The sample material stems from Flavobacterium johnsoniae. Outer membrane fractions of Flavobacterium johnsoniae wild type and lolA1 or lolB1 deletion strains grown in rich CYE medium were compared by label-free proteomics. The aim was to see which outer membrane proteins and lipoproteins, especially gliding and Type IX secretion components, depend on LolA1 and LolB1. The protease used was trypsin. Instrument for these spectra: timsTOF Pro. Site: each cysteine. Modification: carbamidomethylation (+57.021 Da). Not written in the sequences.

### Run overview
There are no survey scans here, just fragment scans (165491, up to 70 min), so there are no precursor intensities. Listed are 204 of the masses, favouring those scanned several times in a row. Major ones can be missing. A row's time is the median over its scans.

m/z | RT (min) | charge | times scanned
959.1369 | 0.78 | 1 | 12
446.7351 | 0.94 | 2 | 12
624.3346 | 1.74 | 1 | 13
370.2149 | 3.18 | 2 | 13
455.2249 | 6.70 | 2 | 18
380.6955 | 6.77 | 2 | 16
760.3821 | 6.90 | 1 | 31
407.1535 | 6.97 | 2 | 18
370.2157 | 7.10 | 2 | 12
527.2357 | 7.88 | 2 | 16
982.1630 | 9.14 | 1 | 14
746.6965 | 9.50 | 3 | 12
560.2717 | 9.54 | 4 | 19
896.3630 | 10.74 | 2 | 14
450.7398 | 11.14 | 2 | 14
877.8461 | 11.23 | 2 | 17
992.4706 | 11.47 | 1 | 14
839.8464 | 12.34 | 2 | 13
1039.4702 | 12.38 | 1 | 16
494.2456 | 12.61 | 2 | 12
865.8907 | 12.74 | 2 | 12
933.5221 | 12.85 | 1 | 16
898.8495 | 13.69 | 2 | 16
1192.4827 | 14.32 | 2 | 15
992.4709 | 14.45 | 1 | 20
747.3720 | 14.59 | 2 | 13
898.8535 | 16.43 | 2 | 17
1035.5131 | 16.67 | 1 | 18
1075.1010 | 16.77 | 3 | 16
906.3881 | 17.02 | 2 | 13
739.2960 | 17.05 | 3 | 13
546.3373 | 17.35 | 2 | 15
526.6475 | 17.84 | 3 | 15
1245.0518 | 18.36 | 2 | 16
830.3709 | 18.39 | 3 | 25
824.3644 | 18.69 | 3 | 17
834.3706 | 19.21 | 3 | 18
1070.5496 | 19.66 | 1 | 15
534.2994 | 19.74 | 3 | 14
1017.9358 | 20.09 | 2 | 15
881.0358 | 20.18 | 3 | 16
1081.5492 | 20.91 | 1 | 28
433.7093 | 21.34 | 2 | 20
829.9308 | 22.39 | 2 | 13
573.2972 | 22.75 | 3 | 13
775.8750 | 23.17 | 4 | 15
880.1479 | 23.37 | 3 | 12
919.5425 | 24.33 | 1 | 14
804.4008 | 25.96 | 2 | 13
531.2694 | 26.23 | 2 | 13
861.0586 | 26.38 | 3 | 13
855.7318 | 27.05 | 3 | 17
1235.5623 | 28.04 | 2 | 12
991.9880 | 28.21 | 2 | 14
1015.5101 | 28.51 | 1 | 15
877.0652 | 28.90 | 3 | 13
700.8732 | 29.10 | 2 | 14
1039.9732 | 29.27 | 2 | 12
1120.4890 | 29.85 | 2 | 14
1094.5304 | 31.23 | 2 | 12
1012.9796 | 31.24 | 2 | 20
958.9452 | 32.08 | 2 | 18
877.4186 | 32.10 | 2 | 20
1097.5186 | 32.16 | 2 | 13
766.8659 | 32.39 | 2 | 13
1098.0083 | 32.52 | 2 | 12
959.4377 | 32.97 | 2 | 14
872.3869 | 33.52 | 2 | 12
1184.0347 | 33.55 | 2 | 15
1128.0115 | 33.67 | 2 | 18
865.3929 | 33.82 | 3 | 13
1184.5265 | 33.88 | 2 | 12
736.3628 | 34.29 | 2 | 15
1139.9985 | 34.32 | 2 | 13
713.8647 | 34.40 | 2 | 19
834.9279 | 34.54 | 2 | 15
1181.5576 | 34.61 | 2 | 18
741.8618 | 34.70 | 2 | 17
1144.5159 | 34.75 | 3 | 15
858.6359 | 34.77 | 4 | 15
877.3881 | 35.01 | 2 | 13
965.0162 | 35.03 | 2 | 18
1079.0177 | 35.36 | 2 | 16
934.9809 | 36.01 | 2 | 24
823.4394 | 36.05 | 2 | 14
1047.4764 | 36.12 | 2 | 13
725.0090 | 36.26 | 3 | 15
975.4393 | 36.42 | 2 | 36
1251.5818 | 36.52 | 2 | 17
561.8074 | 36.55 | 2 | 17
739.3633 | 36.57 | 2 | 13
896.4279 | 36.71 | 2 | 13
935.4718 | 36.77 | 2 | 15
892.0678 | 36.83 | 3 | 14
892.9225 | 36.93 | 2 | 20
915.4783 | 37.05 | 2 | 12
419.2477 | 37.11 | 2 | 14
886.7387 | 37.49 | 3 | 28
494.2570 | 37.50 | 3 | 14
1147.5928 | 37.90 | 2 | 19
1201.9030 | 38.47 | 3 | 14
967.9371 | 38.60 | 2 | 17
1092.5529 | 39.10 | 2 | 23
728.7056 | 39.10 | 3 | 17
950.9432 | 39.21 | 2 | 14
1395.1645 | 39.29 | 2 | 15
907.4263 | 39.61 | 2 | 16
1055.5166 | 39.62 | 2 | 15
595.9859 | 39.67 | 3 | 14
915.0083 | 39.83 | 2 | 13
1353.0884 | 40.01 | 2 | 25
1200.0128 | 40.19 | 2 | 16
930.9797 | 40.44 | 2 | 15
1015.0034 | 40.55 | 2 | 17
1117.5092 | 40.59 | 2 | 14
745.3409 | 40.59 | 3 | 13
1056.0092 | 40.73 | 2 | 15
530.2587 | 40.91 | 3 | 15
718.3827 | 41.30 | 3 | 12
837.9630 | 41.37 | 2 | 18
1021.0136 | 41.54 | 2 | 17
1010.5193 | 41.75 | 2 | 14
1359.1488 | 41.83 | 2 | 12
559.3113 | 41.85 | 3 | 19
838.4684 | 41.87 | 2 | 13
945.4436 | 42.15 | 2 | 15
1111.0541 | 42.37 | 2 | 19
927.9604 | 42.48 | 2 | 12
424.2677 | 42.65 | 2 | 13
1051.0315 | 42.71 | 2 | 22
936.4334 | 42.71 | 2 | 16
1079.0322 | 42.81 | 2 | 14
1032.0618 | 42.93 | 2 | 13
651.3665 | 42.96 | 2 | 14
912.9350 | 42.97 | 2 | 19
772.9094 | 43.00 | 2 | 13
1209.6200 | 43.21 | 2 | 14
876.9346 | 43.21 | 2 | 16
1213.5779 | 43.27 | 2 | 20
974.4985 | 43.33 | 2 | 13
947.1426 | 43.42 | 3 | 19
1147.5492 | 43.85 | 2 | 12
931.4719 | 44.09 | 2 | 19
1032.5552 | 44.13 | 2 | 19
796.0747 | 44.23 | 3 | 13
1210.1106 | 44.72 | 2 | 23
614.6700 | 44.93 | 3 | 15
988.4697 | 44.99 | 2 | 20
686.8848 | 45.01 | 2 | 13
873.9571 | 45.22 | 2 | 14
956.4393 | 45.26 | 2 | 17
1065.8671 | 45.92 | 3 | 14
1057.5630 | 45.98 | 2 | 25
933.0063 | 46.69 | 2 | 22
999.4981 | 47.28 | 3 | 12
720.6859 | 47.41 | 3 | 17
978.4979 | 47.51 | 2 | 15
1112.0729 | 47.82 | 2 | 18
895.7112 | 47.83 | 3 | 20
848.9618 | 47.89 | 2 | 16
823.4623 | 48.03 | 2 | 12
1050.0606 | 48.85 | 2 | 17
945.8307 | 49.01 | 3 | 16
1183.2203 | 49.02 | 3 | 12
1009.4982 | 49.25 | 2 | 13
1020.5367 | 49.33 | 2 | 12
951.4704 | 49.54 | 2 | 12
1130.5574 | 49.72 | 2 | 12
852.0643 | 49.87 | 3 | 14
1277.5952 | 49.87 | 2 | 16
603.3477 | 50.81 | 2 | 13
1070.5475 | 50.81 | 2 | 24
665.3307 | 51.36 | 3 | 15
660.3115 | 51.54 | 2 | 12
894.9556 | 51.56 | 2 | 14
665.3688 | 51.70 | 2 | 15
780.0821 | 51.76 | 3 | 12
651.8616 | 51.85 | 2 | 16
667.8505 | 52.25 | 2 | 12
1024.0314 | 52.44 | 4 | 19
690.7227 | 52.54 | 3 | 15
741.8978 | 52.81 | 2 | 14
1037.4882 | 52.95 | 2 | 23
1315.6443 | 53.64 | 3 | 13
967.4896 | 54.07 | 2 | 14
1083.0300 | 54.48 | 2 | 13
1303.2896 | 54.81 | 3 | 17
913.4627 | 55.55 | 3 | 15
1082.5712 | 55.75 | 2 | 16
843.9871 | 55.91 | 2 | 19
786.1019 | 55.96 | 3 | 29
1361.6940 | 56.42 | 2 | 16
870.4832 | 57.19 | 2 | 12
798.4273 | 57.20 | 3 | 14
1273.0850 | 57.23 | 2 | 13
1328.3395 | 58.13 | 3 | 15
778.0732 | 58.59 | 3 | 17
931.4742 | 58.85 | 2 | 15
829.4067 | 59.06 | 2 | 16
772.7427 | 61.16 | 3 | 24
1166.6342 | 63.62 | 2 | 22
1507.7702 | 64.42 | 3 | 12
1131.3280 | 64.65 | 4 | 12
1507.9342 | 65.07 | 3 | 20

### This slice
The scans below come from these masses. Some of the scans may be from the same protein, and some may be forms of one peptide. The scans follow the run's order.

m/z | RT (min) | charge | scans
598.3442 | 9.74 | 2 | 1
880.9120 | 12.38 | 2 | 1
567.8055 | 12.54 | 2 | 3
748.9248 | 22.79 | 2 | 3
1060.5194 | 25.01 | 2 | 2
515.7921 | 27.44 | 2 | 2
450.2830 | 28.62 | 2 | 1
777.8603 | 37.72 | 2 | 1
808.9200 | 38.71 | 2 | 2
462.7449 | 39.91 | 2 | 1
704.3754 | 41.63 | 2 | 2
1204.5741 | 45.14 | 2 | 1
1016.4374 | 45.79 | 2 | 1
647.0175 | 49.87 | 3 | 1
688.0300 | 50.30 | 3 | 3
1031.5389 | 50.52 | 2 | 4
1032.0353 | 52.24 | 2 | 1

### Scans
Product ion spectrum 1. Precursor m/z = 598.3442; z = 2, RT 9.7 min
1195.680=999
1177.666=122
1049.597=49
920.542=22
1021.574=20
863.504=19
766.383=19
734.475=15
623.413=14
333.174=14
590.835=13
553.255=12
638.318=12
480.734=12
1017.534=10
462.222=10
Match: GVVRPPKEGEK - very likely, 90%
Source protein: Transcription termination factor Rho (rho, A5FAW0)
Ions assigned: {"333.17": "y3+", "462.22": "y4+", "734.48": "b7+", "863.50": "b8+", "920.54": "b9+", "1021.57": "y9-H2O+", "1049.60": "b10+", "1195.68": "p+"}

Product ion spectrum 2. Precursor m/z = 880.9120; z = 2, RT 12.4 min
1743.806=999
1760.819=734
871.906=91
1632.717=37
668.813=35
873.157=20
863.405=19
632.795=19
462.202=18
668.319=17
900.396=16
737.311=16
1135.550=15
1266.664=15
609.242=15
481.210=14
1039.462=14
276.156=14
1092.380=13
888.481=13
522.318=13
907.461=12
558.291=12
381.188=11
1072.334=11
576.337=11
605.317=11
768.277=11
Match: QPAEAEEVSEDKTAEK - very likely, 90%
Source protein: Transcription termination factor Rho (rho, A5FAW0)
Ions assigned: {"276.16": "y2+", "576.34": "y5+", "632.80": "y11++", "668.32": "y12++", "737.31": "b7-H2O+", "871.91": "p-H2O++", "1135.55": "y10+", "1760.82": "p+"}

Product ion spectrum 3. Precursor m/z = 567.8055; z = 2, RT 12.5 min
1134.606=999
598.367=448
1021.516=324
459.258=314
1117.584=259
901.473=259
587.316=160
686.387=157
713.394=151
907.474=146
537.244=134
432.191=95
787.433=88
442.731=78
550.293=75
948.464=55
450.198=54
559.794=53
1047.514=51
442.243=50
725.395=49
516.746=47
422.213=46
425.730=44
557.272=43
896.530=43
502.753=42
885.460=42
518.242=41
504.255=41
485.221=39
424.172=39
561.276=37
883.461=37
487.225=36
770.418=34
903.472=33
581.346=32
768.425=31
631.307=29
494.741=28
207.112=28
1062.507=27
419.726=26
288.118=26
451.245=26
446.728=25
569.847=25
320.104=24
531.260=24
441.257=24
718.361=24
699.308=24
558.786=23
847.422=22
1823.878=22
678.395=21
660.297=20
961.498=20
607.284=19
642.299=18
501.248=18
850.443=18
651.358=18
Match: INGHDPQVVR - near certain, 99%
Source protein: Transcription termination factor Rho (rho, A5FAW0)
Ions assigned: {"422.21": "b4+", "425.73": "y7++", "502.75": "y9-NH3++", "537.24": "b5+", "581.35": "y5-NH3+", "598.37": "y5+", "713.39": "y6+", "907.47": "y8+", "1021.52": "y9+", "1134.61": "p+"}
Probable co-eluting peptide: AYNTVQPASGK (2+), giving b4+ 450.20, y5+ 459.26, y6+ 587.32, y7+ 686.39, y8+ 787.43, y9+ 901.47

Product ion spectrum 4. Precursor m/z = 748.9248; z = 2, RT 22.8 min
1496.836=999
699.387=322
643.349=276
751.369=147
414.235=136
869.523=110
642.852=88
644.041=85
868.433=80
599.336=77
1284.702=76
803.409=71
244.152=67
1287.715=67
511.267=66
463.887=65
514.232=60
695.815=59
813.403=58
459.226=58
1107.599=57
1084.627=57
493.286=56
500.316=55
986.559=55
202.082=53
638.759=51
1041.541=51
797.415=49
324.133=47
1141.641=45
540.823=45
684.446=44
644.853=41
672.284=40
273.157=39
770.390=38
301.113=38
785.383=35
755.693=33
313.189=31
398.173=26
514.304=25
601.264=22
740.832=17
Match: VLSGGVDANALQKPK - near certain, 99%
Source protein: Transcription termination factor Rho (rho, A5FAW0)
Ions assigned: {"202.08": "internal SGG", "301.11": "internal DAN", "313.19": "internal ALQ", "414.24": "b5+", "500.32": "y4+", "599.34": "y12++", "642.85": "y13++", "684.45": "y6+", "699.39": "y14++", "813.40": "b9+", "869.52": "y8+", "1107.60": "b12-H2O+", "1284.70": "y13+"}

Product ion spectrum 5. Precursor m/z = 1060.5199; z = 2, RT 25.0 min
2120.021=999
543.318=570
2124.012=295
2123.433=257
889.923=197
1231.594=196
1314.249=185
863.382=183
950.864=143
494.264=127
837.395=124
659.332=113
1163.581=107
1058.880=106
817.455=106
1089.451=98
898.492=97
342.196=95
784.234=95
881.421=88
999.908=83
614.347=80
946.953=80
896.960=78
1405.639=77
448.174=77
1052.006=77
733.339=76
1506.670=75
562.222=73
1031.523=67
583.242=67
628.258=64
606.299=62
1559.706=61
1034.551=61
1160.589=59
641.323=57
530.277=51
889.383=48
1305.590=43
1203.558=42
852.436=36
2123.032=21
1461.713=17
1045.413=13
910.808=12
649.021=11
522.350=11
Match: EVISTEETAENTTTAPVAEK - near certain, 99%
Source protein: Transcription termination factor Rho (rho, A5FAW0)
Ions assigned: {"342.20": "b3+", "530.28": "b5+", "543.32": "y5+", "614.35": "y6+", "641.32": "b6-H2O+", "659.33": "b6+", "837.40": "y16-H2O++", "881.42": "y17-NH3++", "889.92": "y17++", "1031.52": "y10+", "1052.01": "p-NH3++", "1160.59": "y11+", "1203.56": "b11+", "1231.59": "y12+", "1405.64": "b13+", "1461.71": "y14+", "1506.67": "b14+", "1559.71": "b15-H2O+", "2120.02": "p+"}

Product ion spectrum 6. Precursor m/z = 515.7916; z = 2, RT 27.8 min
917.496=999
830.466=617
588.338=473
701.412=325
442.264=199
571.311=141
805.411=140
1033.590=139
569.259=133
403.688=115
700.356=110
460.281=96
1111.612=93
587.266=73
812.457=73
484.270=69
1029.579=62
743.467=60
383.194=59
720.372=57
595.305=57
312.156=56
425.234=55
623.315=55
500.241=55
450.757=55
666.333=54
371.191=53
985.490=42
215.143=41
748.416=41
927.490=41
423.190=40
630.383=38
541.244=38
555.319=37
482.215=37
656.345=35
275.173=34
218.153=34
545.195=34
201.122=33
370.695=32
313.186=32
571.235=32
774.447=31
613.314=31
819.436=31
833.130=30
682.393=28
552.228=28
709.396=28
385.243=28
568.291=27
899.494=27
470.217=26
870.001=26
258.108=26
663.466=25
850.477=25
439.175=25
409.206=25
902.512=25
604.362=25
Match: LSELQEIAK - near certain, 99%
Source protein: Transcription termination factor Rho (rho, A5FAW0)
Ions assigned: {"201.12": "b2+", "218.15": "y2+", "258.11": "internal QE", "312.16": "b3-H2O+", "425.23": "b4-H2O+", "442.26": "y4-H2O+", "460.28": "y4+", "500.24": "internal ELQE", "571.31": "b5+", "588.34": "y5+", "700.36": "b6+", "701.41": "y6+", "812.46": "y7-H2O+", "830.47": "y7+", "899.49": "y8-H2O+", "917.50": "y8+"}

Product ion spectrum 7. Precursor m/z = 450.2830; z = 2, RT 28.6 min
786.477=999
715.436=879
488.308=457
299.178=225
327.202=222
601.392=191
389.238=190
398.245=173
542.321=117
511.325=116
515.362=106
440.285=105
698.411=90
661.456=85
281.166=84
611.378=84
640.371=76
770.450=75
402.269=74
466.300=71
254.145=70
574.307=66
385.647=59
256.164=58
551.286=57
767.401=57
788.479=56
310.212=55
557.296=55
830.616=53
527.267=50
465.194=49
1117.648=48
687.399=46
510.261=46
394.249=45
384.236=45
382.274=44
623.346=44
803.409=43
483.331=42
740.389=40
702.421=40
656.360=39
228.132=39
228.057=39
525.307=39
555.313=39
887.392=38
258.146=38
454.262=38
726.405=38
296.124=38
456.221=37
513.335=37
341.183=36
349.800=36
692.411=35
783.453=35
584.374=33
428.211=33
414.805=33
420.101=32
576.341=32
Match: IANIVLEK - near certain, 99%
Source protein: Transcription termination factor Rho (rho, A5FAW0)
Ions assigned: {"258.15": "y2-H2O+", "327.20": "internal NIV", "389.24": "y3+", "394.25": "b4-H2O+", "440.29": "internal NIVL", "483.33": "a5+", "488.31": "y4+", "511.33": "b5+", "601.39": "y5+", "698.41": "y6-NH3+", "715.44": "y6+", "786.48": "y7+"}

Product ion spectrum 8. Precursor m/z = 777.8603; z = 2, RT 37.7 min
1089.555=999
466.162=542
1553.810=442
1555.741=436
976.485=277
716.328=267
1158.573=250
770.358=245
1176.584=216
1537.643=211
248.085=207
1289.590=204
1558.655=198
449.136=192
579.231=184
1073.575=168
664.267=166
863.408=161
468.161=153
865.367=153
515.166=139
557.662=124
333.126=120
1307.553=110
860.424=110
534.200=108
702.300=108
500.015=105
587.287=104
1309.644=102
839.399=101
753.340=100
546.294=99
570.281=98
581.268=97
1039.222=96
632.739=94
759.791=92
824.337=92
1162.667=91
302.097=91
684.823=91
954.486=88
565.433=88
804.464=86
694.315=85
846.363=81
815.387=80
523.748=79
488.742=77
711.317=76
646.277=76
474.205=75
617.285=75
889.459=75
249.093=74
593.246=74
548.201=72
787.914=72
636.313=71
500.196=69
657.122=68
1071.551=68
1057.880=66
Match: TKNNEEFLISMND - near certain, 99%
Source protein: Transcription termination factor Rho (rho, A5FAW0)
Ions assigned: {"248.09": "y2+", "333.13": "internal SMN", "449.14": "y4-NH3+", "466.16": "y4+", "488.74": "b8++", "587.29": "b5+", "716.33": "b6+", "839.40": "y7+", "846.36": "b7-NH3+", "976.49": "b8+", "1071.55": "b9-H2O+", "1089.56": "b9+", "1158.57": "b10-H2O+", "1176.58": "b10+", "1307.55": "y11-H2O+"}

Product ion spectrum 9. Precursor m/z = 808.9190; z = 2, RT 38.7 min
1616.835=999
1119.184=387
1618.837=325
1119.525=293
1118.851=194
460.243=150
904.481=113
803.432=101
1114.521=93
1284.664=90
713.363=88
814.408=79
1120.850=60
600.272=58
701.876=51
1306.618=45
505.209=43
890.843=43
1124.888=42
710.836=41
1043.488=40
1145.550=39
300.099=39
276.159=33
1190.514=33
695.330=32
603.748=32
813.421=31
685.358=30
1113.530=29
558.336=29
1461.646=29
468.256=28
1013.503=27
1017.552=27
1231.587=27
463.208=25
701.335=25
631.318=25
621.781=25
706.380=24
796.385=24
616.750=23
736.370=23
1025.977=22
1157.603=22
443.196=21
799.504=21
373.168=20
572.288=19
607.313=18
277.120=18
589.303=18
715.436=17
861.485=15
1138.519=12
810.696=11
Match: VSFEHLTPVFPSEK - near certain, 99%
Source protein: Transcription termination factor Rho (rho, A5FAW0)
Ions assigned: {"276.16": "y2+", "460.24": "y4+", "572.29": "a5+", "589.30": "y5-H2O+", "600.27": "b5+", "607.31": "y5+", "706.38": "y6+", "713.36": "b6+", "803.43": "y7+", "814.41": "b7+", "904.48": "y8+", "1017.55": "y9+", "1157.60": "b10+", "1616.84": "p+"}

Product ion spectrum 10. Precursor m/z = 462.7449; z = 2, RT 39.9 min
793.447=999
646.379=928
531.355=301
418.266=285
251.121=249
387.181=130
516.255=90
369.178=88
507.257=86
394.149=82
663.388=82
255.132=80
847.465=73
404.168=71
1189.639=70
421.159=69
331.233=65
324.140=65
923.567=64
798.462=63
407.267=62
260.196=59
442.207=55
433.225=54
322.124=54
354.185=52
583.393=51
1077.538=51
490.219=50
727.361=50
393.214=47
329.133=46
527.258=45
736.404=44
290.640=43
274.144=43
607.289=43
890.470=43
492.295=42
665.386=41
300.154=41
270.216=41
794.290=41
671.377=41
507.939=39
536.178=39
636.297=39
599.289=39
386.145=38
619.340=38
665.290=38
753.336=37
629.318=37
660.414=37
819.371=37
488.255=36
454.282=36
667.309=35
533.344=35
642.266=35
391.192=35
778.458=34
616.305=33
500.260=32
Match: MFDISALK - near certain, 99%
Source protein: Transcription termination factor Rho (rho, A5FAW0)
Ions assigned: {"251.12": "a2+", "260.20": "y2+", "331.23": "y3+", "394.15": "b3+", "418.27": "y4+", "531.36": "y5+", "646.38": "y6+", "665.29": "b6+", "793.45": "y7+"}

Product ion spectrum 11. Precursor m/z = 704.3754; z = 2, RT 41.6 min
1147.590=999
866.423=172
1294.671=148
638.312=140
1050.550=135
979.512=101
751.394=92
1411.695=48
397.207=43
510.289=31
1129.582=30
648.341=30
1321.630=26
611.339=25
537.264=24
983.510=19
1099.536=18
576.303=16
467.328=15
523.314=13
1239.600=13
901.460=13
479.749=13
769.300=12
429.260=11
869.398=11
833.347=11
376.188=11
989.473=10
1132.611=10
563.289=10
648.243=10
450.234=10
Match: IFPAIDLTSSSTR - near certain, 99%
Source protein: Transcription termination factor Rho (rho, A5FAW0)
Ions assigned: {"397.21": "internal PAID", "450.23": "y4+", "537.26": "y5+", "611.34": "internal PAIDLT", "638.31": "y6+", "751.39": "y7+", "866.42": "y8+", "979.51": "y9+", "1050.55": "y10+", "1129.58": "y11-H2O+", "1132.61": "b11+", "1147.59": "y11+", "1294.67": "y12+"}

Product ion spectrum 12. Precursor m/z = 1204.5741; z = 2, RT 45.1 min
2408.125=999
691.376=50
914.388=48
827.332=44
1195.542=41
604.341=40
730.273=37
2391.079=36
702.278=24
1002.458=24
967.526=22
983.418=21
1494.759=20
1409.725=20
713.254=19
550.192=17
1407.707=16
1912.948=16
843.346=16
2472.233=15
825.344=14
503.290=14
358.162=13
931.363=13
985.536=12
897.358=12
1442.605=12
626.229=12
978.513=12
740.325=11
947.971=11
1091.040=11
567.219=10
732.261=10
Match: SSDYNYLASPDDIYLSTSQIR - very likely, 90%
Source protein: Transcription termination factor Rho (rho, A5FAW0)
Ions assigned: {"503.29": "y4+", "604.34": "y5+", "691.38": "y6+", "713.25": "b6-NH3+", "730.27": "b6+", "825.34": "b7-H2O+", "843.35": "b7+", "897.36": "b8-NH3+", "914.39": "b8+", "967.53": "y8+", "983.42": "b9-H2O+", "1195.54": "p-H2O++", "1407.71": "y12+", "1494.76": "y13+", "2408.13": "p+"}

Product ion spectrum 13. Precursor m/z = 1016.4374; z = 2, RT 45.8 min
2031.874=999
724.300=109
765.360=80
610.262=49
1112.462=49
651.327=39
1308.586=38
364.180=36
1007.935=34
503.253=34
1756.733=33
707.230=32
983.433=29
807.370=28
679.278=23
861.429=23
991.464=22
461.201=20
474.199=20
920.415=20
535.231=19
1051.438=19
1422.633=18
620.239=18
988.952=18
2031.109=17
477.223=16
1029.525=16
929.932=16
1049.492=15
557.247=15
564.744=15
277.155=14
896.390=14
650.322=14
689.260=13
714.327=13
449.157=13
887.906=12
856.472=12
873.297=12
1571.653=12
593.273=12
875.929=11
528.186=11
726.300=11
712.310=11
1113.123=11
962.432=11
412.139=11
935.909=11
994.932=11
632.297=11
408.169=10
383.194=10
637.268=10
Match: YLSDMNPVESMDFVNDR - near certain, 99%
Source protein: Transcription termination factor Rho (rho, A5FAW0)
Ions assigned: {"277.16": "b2+", "364.18": "b3+", "461.20": "b4-H2O+", "503.25": "y4+", "610.26": "b5+", "650.32": "y5+", "724.30": "b6+", "765.36": "y6+", "896.39": "y7+", "920.42": "b8+", "983.43": "y8+", "1007.94": "p-NH3++", "1112.46": "y9+", "1308.59": "y11+", "1422.63": "y12+", "2031.87": "p+"}

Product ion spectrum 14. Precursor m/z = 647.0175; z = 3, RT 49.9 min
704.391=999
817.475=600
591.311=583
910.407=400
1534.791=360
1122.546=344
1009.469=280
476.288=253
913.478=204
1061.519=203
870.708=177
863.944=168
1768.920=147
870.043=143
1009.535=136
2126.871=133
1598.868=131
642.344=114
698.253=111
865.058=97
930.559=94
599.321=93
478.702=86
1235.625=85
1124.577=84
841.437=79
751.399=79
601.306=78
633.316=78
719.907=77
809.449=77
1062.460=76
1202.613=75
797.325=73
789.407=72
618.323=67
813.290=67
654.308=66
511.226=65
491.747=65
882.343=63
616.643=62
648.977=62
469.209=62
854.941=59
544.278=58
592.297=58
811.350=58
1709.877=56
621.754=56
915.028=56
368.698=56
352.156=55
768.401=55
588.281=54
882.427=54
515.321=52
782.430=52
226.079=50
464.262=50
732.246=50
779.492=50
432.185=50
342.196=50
Match: LVECGHDVVILLDSITR - near certain, 99%
Source protein: Transcription termination factor Rho (rho, A5FAW0)
Ions assigned: {"342.20": "b3+", "476.29": "y4+", "515.32": "y9++", "591.31": "y5+", "618.32": "b11++", "704.39": "y6+", "811.35": "b7+", "817.48": "y7+", "854.94": "y15-H2O++", "863.94": "y15++", "910.41": "b8+", "913.48": "y16++", "930.56": "y8+", "1009.47": "b9+", "1122.55": "b10+", "1235.63": "b11+", "1709.88": "y15-NH3+"}

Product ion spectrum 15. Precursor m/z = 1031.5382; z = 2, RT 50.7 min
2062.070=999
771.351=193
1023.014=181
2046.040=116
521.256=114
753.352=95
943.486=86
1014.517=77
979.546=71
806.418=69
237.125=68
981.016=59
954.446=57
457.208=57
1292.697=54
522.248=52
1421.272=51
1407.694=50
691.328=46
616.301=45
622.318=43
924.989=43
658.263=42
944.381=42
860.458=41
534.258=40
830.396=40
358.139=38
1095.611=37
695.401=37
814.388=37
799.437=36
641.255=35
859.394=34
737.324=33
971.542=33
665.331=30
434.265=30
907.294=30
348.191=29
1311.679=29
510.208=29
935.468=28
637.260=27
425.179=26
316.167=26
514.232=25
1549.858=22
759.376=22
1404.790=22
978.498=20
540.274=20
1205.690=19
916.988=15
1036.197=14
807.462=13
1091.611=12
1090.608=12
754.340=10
Match: NVENGGSLSIIATALTETGSK - near certain, 99%
Source protein: Transcription termination factor Rho (rho, A5FAW0)
Ions assigned: {"457.21": "b4+", "514.23": "b5+", "521.26": "y5+", "641.26": "b7-NH3+", "753.35": "b8-H2O+", "754.34": "b8-NH3+", "771.35": "b8+", "806.42": "y8+", "860.46": "y18++", "924.99": "y19++", "954.45": "b10-NH3+", "978.50": "y10+", "1023.01": "p-NH3++", "1091.61": "y11+", "1404.79": "y14+", "2062.07": "p+"}

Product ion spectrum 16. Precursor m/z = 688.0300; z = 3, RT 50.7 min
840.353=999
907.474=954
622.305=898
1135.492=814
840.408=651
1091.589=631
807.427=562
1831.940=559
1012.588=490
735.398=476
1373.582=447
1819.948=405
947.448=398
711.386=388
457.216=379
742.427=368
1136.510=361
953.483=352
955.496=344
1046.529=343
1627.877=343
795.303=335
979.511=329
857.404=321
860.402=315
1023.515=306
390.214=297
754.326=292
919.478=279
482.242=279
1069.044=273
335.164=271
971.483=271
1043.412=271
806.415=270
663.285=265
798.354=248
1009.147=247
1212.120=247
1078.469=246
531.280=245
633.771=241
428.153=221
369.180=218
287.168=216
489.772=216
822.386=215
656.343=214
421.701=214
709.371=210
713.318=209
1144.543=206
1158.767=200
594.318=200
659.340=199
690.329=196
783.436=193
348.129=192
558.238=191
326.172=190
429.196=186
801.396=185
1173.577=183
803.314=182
Match: NVENGGSLSIIATALTETGSK - very likely, 90%
Source protein: Transcription termination factor Rho (rho, A5FAW0)
Ions assigned: {"594.32": "y12-NH3++", "622.31": "y6+", "735.40": "y7+", "754.33": "b8-NH3+", "806.42": "y8+", "907.47": "y9+", "953.48": "b10-H2O+", "971.48": "b10+", "1091.59": "y11+", "1831.94": "y19-NH3+"}

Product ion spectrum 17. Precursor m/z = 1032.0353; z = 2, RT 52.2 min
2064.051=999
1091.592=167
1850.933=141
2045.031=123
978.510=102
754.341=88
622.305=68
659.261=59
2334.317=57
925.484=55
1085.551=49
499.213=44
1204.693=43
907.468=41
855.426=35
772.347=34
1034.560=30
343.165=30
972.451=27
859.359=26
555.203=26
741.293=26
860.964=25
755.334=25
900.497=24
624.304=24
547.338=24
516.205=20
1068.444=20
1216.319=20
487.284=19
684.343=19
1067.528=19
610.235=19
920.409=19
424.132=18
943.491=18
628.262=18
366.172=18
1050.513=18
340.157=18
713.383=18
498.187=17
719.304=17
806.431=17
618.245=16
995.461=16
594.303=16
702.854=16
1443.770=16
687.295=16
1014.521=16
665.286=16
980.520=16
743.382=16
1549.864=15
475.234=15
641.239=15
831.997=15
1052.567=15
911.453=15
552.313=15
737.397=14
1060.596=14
Relative to scan 16, this peptide measures about 0.99 Da heavier. Recurring here: that scan's y6+, y8+, y9+ and y11+. Shifted by that mass: scan 16's b10+ to 972.45.
Match: NVEN(deam)GGSLSIIATALTETGSK - very likely, 95%
Source protein: Transcription termination factor Rho (rho, A5FAW0)
Ions assigned: {"343.17": "b3+", "498.19": "b5-NH3+", "555.20": "b6-NH3+", "622.31": "y6+", "659.26": "b7+", "737.40": "y15-H2O++", "754.34": "b8-H2O+", "755.33": "b8-NH3+", "772.35": "b8+", "806.43": "y8+", "860.96": "y18++", "907.47": "y9+", "925.48": "y19++", "972.45": "b10+", "978.51": "y10+", "1067.53": "b11-H2O+", "1085.55": "b11+", "1091.59": "y11+", "1204.69": "y12+"}

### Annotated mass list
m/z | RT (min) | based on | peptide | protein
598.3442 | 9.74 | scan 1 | GVVRPPKEGEK | rho
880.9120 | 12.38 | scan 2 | QPAEAEEVSEDKTAEK | rho
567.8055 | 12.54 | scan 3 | INGHDPQVVR | rho
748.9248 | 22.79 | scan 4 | VLSGGVDANALQKPK | rho
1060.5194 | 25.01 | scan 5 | EVISTEETAENTTTAPVAEK | rho
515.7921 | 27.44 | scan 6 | LSELQEIAK | rho
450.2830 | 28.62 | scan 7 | IANIVLEK | rho
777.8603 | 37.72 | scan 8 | TKNNEEFLISMND | rho
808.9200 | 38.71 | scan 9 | VSFEHLTPVFPSEK | rho
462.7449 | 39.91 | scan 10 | MFDISALK | rho
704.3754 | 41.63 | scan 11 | IFPAIDLTSSSTR | rho
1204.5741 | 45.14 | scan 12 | SSDYNYLASPDDIYLSTSQIR | rho
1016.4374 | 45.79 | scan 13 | YLSDMNPVESMDFVNDR | rho
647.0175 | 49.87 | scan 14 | LVECGHDVVILLDSITR | rho
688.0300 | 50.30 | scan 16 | NVENGGSLSIIATALTETGSK | rho
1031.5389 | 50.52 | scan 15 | NVENGGSLSIIATALTETGSK | rho
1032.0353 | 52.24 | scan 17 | NVEN(deam)GGSLSIIATALTETGSK | rho

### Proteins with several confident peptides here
- Scans 1, 2, 3, 4, 5, 6, 7, 8, 9, 10, 11, 12, 13, 14, 15, 16 and 17: 15 peptides of Transcription termination factor Rho (rho, A5FAW0). These scans cover residues 1-8, 12-20, 105-120, 148-167, 256-276, 288-298, 308-317, 320-333, 428-435, 439-455, 470-484, 492-512, 540-552, 572-588 and 592-604 of its 604 residues.